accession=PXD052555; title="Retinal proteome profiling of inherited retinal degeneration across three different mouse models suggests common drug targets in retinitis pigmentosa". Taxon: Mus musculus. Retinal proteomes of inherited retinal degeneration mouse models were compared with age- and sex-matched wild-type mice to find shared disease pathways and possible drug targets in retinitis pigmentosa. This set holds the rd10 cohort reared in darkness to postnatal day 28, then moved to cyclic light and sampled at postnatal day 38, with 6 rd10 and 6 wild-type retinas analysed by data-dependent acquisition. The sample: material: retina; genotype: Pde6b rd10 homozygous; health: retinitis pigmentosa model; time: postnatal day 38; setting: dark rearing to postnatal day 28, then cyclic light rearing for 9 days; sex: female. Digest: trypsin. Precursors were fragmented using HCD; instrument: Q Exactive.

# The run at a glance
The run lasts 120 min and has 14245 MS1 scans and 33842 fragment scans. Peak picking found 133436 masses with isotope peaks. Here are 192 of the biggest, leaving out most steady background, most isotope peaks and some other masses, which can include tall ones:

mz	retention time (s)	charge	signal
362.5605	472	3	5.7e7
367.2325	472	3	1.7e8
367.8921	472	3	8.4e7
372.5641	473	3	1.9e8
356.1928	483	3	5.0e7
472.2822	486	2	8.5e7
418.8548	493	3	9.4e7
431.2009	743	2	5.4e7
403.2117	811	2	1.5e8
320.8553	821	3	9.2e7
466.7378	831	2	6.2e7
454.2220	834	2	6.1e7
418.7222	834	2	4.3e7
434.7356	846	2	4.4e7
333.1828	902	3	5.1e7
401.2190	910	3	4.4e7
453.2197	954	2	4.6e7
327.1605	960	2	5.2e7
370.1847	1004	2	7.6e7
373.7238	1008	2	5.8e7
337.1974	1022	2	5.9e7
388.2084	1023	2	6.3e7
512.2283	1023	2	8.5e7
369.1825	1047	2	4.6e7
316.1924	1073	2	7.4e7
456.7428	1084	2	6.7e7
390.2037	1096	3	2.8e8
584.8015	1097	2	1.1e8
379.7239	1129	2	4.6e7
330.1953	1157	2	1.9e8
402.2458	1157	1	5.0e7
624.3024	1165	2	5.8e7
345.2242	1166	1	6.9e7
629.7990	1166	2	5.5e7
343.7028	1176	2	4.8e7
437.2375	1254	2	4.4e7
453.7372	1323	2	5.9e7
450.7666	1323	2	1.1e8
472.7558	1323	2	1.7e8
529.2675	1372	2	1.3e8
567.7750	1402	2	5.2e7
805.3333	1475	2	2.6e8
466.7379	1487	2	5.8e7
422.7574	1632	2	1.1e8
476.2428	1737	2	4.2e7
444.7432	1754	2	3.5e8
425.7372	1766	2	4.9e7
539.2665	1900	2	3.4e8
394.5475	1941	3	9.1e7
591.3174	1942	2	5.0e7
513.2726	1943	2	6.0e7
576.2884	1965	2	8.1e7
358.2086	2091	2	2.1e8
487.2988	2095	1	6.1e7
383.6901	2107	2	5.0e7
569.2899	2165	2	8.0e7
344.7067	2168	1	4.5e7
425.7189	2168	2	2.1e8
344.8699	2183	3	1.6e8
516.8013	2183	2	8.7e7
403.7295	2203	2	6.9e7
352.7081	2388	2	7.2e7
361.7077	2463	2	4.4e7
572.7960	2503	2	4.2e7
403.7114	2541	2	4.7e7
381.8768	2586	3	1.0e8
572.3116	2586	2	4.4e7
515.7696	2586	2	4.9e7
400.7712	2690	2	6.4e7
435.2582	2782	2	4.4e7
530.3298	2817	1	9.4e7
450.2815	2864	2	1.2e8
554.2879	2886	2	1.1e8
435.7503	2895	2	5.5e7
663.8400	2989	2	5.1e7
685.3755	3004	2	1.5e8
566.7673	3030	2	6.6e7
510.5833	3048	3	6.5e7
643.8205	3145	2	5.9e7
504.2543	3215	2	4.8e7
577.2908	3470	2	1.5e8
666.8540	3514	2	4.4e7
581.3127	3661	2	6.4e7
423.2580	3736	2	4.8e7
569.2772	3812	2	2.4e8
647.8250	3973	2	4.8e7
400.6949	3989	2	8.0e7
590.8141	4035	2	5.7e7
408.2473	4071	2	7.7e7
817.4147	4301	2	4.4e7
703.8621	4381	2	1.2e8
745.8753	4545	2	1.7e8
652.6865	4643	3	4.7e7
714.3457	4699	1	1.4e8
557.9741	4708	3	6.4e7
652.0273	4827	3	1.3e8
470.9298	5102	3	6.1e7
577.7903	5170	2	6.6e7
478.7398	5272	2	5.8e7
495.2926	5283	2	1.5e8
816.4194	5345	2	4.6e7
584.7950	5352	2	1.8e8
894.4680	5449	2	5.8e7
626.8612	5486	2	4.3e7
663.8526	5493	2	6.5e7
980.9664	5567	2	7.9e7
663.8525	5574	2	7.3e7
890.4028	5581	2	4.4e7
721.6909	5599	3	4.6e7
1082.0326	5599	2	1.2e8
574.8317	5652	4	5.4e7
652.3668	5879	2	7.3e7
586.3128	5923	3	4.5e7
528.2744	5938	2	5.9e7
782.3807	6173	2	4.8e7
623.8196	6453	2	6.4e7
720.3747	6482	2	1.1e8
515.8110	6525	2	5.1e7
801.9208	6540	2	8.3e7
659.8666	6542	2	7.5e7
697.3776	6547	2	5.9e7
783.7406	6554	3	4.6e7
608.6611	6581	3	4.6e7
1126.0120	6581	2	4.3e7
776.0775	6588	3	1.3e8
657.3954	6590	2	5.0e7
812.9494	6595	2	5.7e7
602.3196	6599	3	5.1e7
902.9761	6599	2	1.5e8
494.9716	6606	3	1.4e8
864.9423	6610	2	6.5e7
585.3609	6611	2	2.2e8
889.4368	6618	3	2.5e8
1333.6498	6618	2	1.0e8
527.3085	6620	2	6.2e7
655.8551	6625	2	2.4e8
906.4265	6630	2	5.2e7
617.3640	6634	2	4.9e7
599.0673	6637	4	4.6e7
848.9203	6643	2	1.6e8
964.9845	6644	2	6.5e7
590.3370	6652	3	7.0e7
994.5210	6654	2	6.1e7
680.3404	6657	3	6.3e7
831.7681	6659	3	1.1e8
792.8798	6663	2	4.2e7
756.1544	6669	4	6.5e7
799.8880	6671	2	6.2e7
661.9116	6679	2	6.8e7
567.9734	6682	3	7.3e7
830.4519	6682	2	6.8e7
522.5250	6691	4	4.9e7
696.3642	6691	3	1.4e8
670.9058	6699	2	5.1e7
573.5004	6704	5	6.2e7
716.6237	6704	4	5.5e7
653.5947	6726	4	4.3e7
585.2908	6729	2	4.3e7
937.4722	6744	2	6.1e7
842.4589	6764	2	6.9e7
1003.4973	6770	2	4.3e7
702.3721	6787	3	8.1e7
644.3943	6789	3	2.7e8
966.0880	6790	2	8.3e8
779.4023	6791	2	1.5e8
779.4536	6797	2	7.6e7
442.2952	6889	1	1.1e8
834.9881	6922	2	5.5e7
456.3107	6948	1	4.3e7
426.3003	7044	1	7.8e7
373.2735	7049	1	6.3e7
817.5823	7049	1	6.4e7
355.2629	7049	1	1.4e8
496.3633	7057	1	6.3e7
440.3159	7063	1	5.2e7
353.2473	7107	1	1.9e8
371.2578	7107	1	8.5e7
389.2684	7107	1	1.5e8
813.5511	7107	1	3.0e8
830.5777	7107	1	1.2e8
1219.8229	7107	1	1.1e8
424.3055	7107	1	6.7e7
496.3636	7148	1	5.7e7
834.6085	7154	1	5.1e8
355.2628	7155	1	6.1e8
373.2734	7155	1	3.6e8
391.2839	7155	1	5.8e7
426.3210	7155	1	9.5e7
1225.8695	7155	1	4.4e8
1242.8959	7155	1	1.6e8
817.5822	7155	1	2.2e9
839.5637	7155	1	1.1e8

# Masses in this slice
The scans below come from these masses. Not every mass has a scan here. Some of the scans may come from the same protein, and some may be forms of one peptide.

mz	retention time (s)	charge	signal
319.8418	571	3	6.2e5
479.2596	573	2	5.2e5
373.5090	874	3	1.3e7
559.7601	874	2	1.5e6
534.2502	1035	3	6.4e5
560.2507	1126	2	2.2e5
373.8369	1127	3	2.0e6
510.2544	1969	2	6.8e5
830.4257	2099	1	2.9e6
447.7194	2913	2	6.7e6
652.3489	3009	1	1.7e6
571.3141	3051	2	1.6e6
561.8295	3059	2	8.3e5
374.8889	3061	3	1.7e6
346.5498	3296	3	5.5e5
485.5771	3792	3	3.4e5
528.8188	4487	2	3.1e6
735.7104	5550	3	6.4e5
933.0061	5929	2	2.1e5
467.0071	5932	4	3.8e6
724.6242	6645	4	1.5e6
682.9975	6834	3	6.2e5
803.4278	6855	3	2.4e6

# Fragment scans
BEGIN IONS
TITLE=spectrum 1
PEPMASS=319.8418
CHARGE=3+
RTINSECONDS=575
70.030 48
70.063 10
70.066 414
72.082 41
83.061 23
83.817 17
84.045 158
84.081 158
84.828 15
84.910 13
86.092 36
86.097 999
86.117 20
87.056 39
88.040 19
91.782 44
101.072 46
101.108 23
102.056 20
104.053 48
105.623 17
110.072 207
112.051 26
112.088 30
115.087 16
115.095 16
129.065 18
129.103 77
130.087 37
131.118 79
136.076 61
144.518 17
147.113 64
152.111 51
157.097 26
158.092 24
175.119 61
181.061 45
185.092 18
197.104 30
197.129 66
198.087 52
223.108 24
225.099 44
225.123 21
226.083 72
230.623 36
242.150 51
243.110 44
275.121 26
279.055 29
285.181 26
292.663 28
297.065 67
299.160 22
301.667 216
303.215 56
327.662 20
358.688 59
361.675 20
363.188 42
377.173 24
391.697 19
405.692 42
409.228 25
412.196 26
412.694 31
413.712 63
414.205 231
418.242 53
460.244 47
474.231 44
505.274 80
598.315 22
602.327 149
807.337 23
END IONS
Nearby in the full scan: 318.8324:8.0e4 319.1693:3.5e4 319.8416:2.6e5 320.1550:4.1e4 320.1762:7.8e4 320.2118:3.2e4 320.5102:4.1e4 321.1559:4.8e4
Fragment matches: imm. P (70.066); imm. Q-NH3 (84.045); imm. K-NH3 (84.081); imm. L/I (86.097); imm. N (87.056); imm. D (88.040); imm. Q (101.072); imm. K (101.108); imm. R-NH3 (112.088); y1-H2O (129.103); y1-NH3 (130.087); y1 (147.113); y2²⁺ (152.111); internal PS-CO (157.097); internal PS (185.092); b2-NH3 (225.123); b2 (242.150); internal QN (243.110); y5-H2O²⁺ (292.663); y5²⁺ (301.667); y2 (303.215); y6²⁺ (358.688); y7-H2O²⁺ (413.712); y7-NH3²⁺ (414.205); y3 (418.242); y4 (505.274); y5 (602.327)
Top candidate: LQNPSDRK (99%)

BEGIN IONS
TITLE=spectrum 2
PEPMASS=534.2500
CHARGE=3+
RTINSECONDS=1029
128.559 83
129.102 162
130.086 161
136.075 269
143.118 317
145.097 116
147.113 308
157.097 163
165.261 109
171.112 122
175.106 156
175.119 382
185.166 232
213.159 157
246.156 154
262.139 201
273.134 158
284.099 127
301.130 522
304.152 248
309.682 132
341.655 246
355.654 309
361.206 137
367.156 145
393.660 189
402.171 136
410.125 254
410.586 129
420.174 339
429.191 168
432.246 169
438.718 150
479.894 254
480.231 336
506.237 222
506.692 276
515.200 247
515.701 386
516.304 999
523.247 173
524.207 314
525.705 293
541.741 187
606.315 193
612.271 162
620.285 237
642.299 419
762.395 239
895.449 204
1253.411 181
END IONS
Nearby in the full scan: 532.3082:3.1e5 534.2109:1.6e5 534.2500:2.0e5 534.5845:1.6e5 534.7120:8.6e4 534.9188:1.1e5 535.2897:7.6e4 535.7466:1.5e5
Fragment matches: y1-H2O (129.102); y1-NH3 (130.086); imm. Y (136.075); y1 (147.113); y2 (262.139); a2 (273.134); b2 (301.130); b6²⁺ (355.654); y3 (361.206); b7²⁺ (420.174); b3 (429.191); y4 (432.246); y14³⁺ (479.894); y14³⁺ isotope (480.231); y10-NH3²⁺ (506.237); b10²⁺ (541.741); y6 (606.315); y13-NH3²⁺ (642.299); y8 (762.395)
Top candidate: YHQSGHEGVSSAVDK (99%)

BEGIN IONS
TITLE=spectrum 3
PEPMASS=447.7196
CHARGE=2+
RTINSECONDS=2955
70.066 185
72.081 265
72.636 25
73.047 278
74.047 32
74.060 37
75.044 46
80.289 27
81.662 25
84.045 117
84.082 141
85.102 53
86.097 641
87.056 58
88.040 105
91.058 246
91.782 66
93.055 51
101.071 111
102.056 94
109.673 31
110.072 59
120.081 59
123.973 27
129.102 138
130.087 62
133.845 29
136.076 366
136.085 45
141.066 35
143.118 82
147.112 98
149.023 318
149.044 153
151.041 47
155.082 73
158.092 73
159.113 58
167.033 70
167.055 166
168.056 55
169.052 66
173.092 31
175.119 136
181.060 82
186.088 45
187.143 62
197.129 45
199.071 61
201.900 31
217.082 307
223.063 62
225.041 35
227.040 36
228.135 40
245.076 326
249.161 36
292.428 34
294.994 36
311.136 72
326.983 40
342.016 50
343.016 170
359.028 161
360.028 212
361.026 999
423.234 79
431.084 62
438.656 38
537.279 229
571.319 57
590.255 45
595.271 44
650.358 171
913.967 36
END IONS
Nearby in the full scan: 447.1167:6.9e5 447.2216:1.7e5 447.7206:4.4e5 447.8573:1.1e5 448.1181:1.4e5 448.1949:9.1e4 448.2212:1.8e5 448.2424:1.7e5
Fragment matches: imm. T (74.060); imm. E-H2O (84.045); imm. L/I (86.097); imm. N (87.056); a1 (88.040); imm. E (102.056); imm. F (120.081); y1-NH3 (158.092); y1 (175.119); a2 (217.082); b2 (245.076); y3 (423.234); y4 (537.279); y5 (650.358)
Top candidate: DEINFTR (90%)

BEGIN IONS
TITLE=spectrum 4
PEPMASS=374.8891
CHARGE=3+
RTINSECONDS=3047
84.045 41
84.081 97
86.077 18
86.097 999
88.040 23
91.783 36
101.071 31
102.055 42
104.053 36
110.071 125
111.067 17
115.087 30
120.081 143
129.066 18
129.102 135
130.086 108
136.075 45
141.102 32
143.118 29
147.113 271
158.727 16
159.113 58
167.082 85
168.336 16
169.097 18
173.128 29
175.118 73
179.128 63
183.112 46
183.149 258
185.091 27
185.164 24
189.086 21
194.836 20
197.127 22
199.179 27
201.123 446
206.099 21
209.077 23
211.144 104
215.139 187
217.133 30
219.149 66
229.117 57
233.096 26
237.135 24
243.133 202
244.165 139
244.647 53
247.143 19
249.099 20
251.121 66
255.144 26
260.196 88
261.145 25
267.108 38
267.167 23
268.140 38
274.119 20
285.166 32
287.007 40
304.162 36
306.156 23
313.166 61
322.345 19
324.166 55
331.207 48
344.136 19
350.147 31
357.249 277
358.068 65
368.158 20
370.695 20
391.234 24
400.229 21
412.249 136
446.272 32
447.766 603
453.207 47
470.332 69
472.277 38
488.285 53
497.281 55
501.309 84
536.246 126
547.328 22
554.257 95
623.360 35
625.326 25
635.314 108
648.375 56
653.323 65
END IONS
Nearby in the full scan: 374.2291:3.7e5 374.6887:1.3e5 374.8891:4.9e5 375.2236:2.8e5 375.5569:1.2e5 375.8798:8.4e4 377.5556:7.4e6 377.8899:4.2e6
Fragment matches: imm. E-H2O (84.045); imm. K-NH3 (84.081); imm. L/I (86.097); imm. E (102.055); imm. H (110.071); y1-H2O (129.102); y1-NH3 (130.086); y1 (147.113); a2 (159.113); b2-H2O (169.097); y3²⁺ (179.128); y2 (260.196); y7³⁺ (267.167); b3-H2O (306.156); b3 (324.166); internal HET-H2O (350.147); y3 (357.249); internal HET (368.158); b4 (453.207); y4 (470.332); b5-H2O (536.246); b5 (554.257); a6 (625.326); b6-H2O (635.314); b6 (653.323)
Top candidate: SVHETVLPIK (99%)

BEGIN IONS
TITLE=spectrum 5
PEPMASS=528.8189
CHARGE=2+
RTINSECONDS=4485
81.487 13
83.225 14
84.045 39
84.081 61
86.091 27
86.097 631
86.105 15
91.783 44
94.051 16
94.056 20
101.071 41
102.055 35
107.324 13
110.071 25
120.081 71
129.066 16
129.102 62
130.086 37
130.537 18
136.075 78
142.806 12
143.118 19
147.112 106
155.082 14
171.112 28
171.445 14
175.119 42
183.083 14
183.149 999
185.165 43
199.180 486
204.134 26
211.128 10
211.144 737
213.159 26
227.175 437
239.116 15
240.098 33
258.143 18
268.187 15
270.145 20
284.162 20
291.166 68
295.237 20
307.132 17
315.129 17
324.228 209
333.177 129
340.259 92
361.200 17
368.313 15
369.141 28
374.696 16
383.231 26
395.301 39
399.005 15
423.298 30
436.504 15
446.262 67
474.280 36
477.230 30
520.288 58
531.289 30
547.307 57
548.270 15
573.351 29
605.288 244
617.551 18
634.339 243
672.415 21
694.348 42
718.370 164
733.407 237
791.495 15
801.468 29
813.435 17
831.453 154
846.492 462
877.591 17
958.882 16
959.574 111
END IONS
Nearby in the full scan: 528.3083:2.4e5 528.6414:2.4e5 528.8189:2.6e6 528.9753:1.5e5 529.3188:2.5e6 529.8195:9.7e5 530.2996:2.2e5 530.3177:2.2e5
Fragment matches: imm. E-H2O (84.045); imm. K-NH3 (84.081); imm. L/I (86.097); imm. E (102.055); y1-H2O (129.102); y1-NH3 (130.086); internal LG-CO (143.118); y1 (147.112); internal LG (171.112); a2 (183.149); internal LV-CO (185.165); internal LL-CO (199.180); b2 (211.144); internal LV (213.159); internal LL (227.175); y2-H2O (258.143); b3 (324.228); y3 (333.177); a4 (395.301); b4 (423.298); y4 (446.262); y5 (547.307); y6 (634.339); y7 (733.407); y8 (846.492); y9 (959.574)
Top candidate: PLLVSTLGEK (99%)

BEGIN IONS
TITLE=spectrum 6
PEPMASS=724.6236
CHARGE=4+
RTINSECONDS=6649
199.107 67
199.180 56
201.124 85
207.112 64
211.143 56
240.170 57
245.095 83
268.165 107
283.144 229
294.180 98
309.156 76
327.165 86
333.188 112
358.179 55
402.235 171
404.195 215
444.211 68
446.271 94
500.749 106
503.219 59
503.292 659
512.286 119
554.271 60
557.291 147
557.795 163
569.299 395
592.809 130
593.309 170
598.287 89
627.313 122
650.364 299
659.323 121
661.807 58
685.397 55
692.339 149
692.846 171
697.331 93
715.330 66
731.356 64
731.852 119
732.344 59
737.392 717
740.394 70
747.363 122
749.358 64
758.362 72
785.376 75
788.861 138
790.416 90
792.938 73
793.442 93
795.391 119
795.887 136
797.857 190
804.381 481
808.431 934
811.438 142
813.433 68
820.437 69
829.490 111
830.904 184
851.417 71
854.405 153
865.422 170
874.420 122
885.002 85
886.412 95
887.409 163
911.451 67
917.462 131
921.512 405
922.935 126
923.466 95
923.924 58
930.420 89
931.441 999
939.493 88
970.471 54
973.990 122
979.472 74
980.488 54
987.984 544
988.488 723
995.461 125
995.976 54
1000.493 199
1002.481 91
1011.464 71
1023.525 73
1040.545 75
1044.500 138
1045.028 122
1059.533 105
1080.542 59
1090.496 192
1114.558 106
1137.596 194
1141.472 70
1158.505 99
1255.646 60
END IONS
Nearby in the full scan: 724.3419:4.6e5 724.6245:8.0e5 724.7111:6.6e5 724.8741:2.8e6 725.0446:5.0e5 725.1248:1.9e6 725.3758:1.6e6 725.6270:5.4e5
Fragment matches: a3 (240.170); b3 (268.165); y3 (333.188); y4 (446.271); y5 (503.292); b16³⁺ (554.271); b11-NH3²⁺ (557.291); b11-NH3²⁺ isotope (557.795); y6 (650.364); b14²⁺ (731.356); y7 (737.392); y8-H2O (790.416); b15²⁺ (795.391); b15²⁺ isotope (795.887); y8 (808.431); b16²⁺ (830.904); b17-H2O²⁺ (865.422); b17²⁺ (874.420); y9 (921.512); b18-NH3²⁺ (922.935); b18²⁺ (931.441); b19-NH3²⁺ (979.472); b19²⁺ (987.984); b19²⁺ isotope (988.488); b22-H2O²⁺ (1114.558)
Top candidate: GPLPLSSQHRGDTDQASNILASFGLSAR (90%)
Looks chimeric with: M[+15.9949]PLGFTFSFPC[+57.0215]K, charge 2, m/z 724.34; its peaks: b2 (245.095); b3 (358.179); y3 (404.195); y7 (886.412); y9 (1090.496)

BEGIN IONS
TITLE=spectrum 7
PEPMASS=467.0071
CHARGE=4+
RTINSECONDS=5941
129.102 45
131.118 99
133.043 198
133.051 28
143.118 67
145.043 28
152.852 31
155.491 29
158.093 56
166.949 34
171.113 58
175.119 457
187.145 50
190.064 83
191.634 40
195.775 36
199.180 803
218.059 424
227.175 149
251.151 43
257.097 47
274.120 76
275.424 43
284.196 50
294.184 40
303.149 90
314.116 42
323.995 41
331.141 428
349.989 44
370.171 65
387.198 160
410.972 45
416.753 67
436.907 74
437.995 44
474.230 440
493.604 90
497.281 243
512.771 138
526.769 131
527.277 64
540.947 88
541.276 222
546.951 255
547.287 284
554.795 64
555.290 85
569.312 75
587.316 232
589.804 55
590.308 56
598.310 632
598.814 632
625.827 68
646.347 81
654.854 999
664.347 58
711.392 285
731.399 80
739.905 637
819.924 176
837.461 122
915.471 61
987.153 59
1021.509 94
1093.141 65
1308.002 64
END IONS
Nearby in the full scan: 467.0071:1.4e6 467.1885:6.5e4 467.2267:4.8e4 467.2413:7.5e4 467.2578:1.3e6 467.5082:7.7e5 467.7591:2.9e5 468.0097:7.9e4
Fragment matches: imm. C(cam) (133.043); internal GL-CO (143.118); y1-NH3 (158.093); internal GL (171.113); y1 (175.119); internal C[+57.0215]G-CO (190.064); a2 (199.180); internal C[+57.0215]G (218.059); b2 (227.175); internal LH (251.151); internal LC[+57.0215] (274.120); internal GLL (284.196); internal LC[+57.0215]G (331.141); y3-NH3 (370.171); y3 (387.198); y11³⁺ (436.907); y4 (474.230); b13³⁺ (493.604); y8²⁺ (497.281); y14³⁺ (546.951); y14³⁺ isotope (547.287); y9²⁺ (554.795); y5-H2O (569.312); y5 (587.316); y10-NH3²⁺ (589.804); y10-NH3²⁺ isotope (590.308); y10²⁺ (598.310); y10²⁺ isotope (598.814); y11-NH3²⁺ (646.347); y11²⁺ (654.854); y12²⁺ (711.392); b13-NH3²⁺ (731.399); b13²⁺ (739.905); y14²⁺ (819.924); y7 (837.461)
Top candidate: LLC[+57.0215]GLLSDRLHISPDR (99%)

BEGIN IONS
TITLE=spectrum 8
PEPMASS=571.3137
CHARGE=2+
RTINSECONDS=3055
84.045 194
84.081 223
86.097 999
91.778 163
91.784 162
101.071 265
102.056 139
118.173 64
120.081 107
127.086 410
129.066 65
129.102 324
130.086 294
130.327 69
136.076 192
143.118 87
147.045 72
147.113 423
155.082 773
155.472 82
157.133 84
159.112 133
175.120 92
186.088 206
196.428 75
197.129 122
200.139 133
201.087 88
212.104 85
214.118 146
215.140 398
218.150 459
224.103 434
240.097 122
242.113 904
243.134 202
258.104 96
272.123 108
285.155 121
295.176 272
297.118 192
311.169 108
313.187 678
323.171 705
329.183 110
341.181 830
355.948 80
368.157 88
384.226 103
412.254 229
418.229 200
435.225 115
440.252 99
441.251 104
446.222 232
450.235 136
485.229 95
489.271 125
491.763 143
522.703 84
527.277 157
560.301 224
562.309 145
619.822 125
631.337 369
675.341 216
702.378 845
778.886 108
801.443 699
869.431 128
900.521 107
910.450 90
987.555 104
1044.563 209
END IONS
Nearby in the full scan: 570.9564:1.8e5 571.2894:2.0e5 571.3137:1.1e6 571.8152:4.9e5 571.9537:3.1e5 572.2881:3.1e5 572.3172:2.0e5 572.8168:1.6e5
Fragment matches: imm. E-H2O (84.045); imm. K-NH3 (84.081); imm. E (102.056); a2 (127.086); y1-H2O (129.102); y1-NH3 (130.086); y1 (147.113); b2 (155.082); y2-H2O (200.139); internal AE (201.087); a3 (214.118); y2 (218.150); b3-H2O (224.103); b3 (242.113); internal AAE (272.123); internal AAAA (285.155); a4 (313.187); b4-H2O (323.171); y3-H2O (329.183); b4 (341.181); a5 (412.254); y4 (418.229); b5 (440.252); y5 (489.271); y6 (560.301); precursor-H2O²⁺ (562.309); y7 (631.337); y8 (702.378); y9 (801.443); y10 (900.521); y11 (987.555); y12 (1044.563)
Top candidate: PGSVVAAAAAEAK (99%)

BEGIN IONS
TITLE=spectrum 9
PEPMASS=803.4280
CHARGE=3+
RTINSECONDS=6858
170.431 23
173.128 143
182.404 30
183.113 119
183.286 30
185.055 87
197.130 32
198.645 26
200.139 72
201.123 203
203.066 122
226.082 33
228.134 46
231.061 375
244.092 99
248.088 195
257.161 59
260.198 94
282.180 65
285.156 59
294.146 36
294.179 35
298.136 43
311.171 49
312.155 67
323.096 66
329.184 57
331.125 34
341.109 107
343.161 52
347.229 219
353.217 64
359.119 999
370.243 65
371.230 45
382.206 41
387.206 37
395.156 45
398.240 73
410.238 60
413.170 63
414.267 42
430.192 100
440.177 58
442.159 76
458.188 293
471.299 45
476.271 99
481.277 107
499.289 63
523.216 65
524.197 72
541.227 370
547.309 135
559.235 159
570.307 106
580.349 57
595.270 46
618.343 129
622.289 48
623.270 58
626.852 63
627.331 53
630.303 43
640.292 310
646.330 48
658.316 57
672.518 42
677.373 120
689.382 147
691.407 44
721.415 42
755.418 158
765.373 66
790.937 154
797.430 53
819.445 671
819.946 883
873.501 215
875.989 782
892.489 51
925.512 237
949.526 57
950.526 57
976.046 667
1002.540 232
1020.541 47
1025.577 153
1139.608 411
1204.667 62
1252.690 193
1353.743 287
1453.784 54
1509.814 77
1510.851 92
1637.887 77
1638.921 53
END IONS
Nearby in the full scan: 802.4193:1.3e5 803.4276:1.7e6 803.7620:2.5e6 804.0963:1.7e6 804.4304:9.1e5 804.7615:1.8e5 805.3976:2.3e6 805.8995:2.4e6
Fragment matches: internal VT-CO (173.128); internal VT-H2O (183.113); internal QV-CO (200.139); internal VT (201.123); a2 (203.066); internal QV (228.134); b2 (231.061); internal DQ (244.092); y2 (260.198); internal GAGV (285.156); internal QVT-H2O (311.171); internal QVT (329.184); a3 (331.125); b3-H2O (341.109); internal DQV (343.161); y3 (347.229); b3 (359.119); internal TVIG (371.230); a4 (430.192); b4-H2O (440.177); b4 (458.188); y4 (476.271); b5-H2O (541.227); y5 (547.309); b5 (559.235); y11²⁺ (570.307); y6 (618.343); y12²⁺ (626.852); b6-H2O (640.292); y13²⁺ (677.373); y7 (689.382); y15²⁺ (755.418); y16²⁺ (790.937); precursor-H2O³⁺ (797.430); y17²⁺ (819.445); y17²⁺ isotope (819.946); y9 (873.501); y18²⁺ (875.989); y20²⁺ (976.046); y10 (1002.540); y21²⁺ (1025.577); y11 (1139.608); y12 (1252.690); y13 (1353.743); y15 (1509.814); y17 (1637.887)
Top candidate: DDQVTVIGAGVTLHEALAAAESLK (99%)

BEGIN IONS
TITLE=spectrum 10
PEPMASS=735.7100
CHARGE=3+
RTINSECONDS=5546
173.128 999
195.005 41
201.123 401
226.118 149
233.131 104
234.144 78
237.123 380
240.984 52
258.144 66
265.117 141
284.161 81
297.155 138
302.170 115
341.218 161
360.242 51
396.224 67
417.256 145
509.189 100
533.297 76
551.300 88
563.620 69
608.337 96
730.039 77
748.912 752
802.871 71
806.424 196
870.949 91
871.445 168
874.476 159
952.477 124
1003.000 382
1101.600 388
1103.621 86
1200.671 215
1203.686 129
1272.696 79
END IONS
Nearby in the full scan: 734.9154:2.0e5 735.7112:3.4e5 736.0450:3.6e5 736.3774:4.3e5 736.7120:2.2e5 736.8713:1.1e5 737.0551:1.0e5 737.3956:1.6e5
Fragment matches: a2 (173.128); b2 (201.123); internal PQ (226.118); internal TY-CO (237.123); internal TY (265.117); b3-H2O (284.161); internal PQA (297.155); b3 (302.170); internal PQAV (396.224); y3 (417.256); internal TYED (509.189); y11²⁺ (551.300); precursor-NH3³⁺ (730.039); y15²⁺ (748.912); y16²⁺ (806.424); y17²⁺ (870.949); y17²⁺ isotope (871.445); y8 (874.476); y18²⁺ (952.477); y19²⁺ (1003.000); y11 (1101.600); y12 (1200.671)
Top candidate: TVTYEDPQAVGGLASALDNRK (90%)

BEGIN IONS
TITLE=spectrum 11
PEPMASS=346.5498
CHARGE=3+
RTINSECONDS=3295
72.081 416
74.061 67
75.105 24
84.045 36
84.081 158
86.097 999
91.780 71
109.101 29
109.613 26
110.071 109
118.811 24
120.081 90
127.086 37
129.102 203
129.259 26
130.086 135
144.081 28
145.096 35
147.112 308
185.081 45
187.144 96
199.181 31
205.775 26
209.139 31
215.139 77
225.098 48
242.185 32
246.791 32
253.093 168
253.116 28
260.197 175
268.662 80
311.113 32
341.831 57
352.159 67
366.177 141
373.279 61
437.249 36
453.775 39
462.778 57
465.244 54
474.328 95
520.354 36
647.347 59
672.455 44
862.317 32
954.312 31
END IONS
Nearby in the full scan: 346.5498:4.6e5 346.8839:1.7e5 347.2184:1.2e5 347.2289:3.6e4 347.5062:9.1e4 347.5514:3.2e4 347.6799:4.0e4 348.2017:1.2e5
Fragment matches: imm. V (72.081); y1²⁺ (74.061); imm. K-NH3 (84.081); imm. L/I (86.097); imm. H (110.071); y1-H2O (129.102); y1-NH3 (130.086); y1 (147.112); y3²⁺ (187.144); internal TI (215.139); internal DH-CO (225.098); y2-H2O (242.185); internal DH (253.093); y2 (260.197); internal DHV (352.159); b3 (366.177); y3 (373.279); a4 (437.249); y8-H2O²⁺ (453.775); y8²⁺ (462.778); b4 (465.244); y4 (474.328); b6-H2O (647.347)
Top candidate: LDHVVTIIK (99%)

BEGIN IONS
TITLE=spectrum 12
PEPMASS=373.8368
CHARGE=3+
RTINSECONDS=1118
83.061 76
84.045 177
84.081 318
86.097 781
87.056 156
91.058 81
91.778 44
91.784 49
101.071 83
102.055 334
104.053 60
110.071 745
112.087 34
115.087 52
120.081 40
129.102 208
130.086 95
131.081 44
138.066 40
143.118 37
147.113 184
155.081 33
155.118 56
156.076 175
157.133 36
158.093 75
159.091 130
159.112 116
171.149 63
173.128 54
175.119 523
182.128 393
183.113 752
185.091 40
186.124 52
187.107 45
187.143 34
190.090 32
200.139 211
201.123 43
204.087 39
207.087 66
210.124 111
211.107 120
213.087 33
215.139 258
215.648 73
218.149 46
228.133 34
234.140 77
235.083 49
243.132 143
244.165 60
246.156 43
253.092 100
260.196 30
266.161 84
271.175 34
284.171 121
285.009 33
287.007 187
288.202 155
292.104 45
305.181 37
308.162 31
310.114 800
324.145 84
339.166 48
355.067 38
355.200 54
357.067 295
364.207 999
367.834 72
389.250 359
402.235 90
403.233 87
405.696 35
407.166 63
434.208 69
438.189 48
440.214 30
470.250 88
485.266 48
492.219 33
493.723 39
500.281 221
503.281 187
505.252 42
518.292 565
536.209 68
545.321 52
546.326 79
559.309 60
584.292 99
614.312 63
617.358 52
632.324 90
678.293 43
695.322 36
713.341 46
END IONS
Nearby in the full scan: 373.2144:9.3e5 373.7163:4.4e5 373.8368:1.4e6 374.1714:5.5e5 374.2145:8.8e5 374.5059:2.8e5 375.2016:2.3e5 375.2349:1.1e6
Fragment matches: imm. E-H2O (84.045); imm. K-NH3 (84.081); imm. N (87.056); imm. E (102.055); imm. H (110.071); y1-H2O (129.102); y1-NH3 (130.086); y1 (147.113); imm. W (159.091); b4²⁺ (204.087); b2-H2O (235.083); b2 (253.092); y2-H2O (266.161); y2 (284.171); b3-H2O (292.104); b3 (310.114); precursor-H2O³⁺ (367.834); y6²⁺ (405.696); b4 (407.166); y7²⁺ (434.208); internal NWH (438.189); y3 (470.250); b5 (536.209); y4 (584.292); y5-H2O (695.322); y5 (713.341)
Top candidate: HN[+0.9840]GPENWHK (99%)

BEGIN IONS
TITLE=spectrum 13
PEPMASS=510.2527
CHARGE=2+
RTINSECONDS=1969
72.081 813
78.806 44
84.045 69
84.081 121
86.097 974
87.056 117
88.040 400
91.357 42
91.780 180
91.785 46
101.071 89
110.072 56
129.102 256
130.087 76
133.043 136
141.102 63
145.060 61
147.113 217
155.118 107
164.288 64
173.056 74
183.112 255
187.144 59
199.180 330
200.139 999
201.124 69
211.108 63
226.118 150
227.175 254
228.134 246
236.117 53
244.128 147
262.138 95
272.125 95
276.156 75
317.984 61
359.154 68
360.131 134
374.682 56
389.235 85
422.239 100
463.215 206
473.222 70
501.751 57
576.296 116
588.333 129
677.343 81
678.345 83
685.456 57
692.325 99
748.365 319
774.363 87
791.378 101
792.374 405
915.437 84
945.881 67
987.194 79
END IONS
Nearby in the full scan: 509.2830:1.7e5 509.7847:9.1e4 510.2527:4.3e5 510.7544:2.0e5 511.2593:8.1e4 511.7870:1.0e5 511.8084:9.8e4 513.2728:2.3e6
Fragment matches: imm. K-NH3 (84.081); imm. L/I (86.097); a1 (87.056); imm. D (88.040); y1-H2O (129.102); y1-NH3 (130.087); y1 (147.113); internal LS-H2O (183.112); a2 (200.139); internal LS (201.124); b2-NH3 (211.108); b2 (228.134); y2-H2O (244.128); y2 (262.138); y3-NH3 (359.154); y4 (463.215); y5 (576.296); y6 (677.343); y7-H2O (774.363); y7 (792.374)
Top candidate: NLDTLSNDK (99%)

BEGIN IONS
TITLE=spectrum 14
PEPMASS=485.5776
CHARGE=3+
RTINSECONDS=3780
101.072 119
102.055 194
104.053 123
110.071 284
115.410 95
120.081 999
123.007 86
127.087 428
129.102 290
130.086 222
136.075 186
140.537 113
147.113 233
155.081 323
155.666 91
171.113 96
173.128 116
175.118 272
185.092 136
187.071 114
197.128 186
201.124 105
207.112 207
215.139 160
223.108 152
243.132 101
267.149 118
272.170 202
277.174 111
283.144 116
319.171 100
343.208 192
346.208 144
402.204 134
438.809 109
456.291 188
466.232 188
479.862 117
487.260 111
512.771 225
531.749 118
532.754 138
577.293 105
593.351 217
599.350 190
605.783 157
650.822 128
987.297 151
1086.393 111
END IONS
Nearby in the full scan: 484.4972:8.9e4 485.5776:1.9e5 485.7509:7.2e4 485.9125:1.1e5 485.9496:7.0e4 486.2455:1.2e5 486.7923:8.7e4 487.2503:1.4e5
Fragment matches: imm. E (102.055); imm. H (110.071); imm. F (120.081); a2 (127.087); imm. Y (136.075); b2 (155.081); y1 (175.118); internal EG (187.071); y2 (272.170); y3 (343.208); y4 (456.291); y9²⁺ (512.771); y10²⁺ (577.293); y5 (593.351); y11²⁺ (650.822)
Top candidate: GPFEGPNYHIAPR (99%)

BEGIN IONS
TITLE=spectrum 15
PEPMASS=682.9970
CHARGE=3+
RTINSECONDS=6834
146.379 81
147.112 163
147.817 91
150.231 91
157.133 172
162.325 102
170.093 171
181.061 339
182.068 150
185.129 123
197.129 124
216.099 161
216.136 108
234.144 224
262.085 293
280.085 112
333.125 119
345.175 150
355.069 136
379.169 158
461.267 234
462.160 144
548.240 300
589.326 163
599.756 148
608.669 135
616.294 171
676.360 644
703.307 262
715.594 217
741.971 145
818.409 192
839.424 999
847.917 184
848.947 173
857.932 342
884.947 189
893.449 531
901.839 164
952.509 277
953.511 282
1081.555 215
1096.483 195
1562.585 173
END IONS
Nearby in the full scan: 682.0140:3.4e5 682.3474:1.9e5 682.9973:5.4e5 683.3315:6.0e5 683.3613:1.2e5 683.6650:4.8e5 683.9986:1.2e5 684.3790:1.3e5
Fragment matches: y1 (147.112); internal SQ (216.099); y2-H2O (216.136); y2 (234.144); b2 (262.085); b3 (333.125); y3-NH3 (345.175); y4 (461.267); b4 (462.160); y5 (589.326); y10²⁺ (616.294); y6 (676.360); b6 (703.307); y7 (839.424); y14²⁺ (857.932); y15-NH3²⁺ (884.947); y15²⁺ (893.449); y8 (952.509); y8 isotope (953.511)
Top candidate: NM[+15.9949]AEQIIQEIYSQVQSK with a sodium ion in place of a proton (+21.982 Da); the site is not settled (90%)

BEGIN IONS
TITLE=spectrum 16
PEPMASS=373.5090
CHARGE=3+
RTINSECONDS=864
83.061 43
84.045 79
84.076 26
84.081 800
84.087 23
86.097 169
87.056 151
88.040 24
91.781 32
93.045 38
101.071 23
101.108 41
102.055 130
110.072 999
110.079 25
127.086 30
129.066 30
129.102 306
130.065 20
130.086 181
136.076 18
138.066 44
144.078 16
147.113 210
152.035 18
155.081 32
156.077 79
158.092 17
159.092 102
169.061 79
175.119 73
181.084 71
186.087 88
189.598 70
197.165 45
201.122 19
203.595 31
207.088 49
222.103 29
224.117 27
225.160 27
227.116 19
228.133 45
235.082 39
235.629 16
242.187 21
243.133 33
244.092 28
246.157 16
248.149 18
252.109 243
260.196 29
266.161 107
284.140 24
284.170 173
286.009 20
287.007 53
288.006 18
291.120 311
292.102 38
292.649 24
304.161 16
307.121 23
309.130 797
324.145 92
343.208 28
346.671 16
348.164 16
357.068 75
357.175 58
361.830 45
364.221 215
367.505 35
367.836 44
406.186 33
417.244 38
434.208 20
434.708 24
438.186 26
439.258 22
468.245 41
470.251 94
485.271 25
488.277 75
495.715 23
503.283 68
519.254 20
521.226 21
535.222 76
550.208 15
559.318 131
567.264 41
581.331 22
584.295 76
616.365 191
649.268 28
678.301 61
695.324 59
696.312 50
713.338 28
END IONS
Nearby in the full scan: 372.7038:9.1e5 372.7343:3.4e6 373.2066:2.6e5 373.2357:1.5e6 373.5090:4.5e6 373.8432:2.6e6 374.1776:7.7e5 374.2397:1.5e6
Compared with scan 12, this peptide measures about 0.98 Da lighter. Shared peaks include scan 12's y1, y2, y3, y4, y5 and y7²⁺. Moved by the same mass, divided by the ion's charge: scan 12's b2 to 252.109, b3 to 309.130, b4 to 406.186, b4²⁺ to 203.595, b5 to 535.222.
Fragment matches: imm. E-H2O (84.045); imm. K-NH3 (84.081); imm. N (87.056); imm. K (101.108); imm. E (102.055); imm. H (110.072); internal GP-CO (127.086); y1-H2O (129.102); y1-NH3 (130.086); y1 (147.113); internal GP (155.081); imm. W (159.092); b4²⁺ (203.595); a2 (224.117); y3-NH3²⁺ (227.116); b2-NH3 (235.082); y3²⁺ (235.629); internal EN (244.092); b2 (252.109); y2-H2O (266.161); y4-NH3²⁺ (284.140); y2 (284.170); b3-H2O (291.120); b3-NH3 (292.102); y4²⁺ (292.649); b3 (309.130); internal WH (324.145); y5-H2O²⁺ (348.164); y5²⁺ (357.175); precursor-H2O³⁺ (367.505); precursor-NH3³⁺ (367.836); b4 (406.186); y7²⁺ (434.208); internal NWH (438.186); y3 (470.251); b5 (535.222); y4-NH3 (567.264); y4 (584.295); b6 (649.268); y5-H2O (695.324); y5-NH3 (696.312); y5 (713.338)
Top candidate: HNGPENWHK (99%)

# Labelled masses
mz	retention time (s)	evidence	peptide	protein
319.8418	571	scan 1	LQNPSDRK	Vapa
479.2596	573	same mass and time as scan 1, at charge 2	LQNPSDRK	Vapa
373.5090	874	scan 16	HNGPENWHK	Ca2
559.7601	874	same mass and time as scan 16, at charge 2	HNGPENWHK	Ca2
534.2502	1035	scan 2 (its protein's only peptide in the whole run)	YHQSGHEGVSSAVDK	Cd151 (rests on one peptide)
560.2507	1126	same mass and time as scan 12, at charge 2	HN[+0.9840]GPENWHK	Ca2
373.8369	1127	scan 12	HN[+0.9840]GPENWHK	Ca2
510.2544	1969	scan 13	NLDTLSNDK	Krt4 (or a close relative), a contaminant
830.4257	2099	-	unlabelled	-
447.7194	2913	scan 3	DEINFTR	Krt4 (or a close relative), a contaminant
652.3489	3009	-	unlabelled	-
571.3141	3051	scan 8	PGSVVAAAAAEAK	Mecp2
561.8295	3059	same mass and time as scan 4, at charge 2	SVHETVLPIK	Mecp2
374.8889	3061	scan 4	SVHETVLPIK	Mecp2
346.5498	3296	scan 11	LDHVVTIIK	Prmt1
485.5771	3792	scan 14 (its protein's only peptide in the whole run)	GPFEGPNYHIAPR	Opn1mw (rests on one peptide)
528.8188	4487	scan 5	PLLVSTLGEK	Mecp2
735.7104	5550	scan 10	TVTYEDPQAVGGLASALDNRK	Tom1l2
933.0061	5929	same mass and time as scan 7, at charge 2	LLC[+57.0215]GLLSDRLHISPDR	Mif
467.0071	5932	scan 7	LLC[+57.0215]GLLSDRLHISPDR	Mif
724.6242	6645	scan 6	GPLPLSSQHRGDTDQASNILASFGLSAR	Matr3
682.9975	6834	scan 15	NM[+15.9949]AEQIIQEIYSQVQSK with a sodium ion in place of a proton (+21.982 Da); the site is not settled	Tkt
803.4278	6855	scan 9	DDQVTVIGAGVTLHEALAAAESLK	Tkt

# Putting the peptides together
- Scans 3 and 13: 2 peptides of Keratin, type II cytoskeletal 4 (Krt4, P07744), a common contaminant. These scans cover residues 207-215 and 276-282 of its 525 residues.
- Scans 4, 5 and 8: 3 peptides of Methyl-CpG-binding protein 2 (Mecp2, Q9Z2D6). These scans cover residues 272-284, 295-304 and 322-331 of its 484 residues.
- Scans 9 and 15: 2 peptides of Transketolase (Tkt, P40142). These scans cover residues 265-281 and 500-523 of its 623 residues.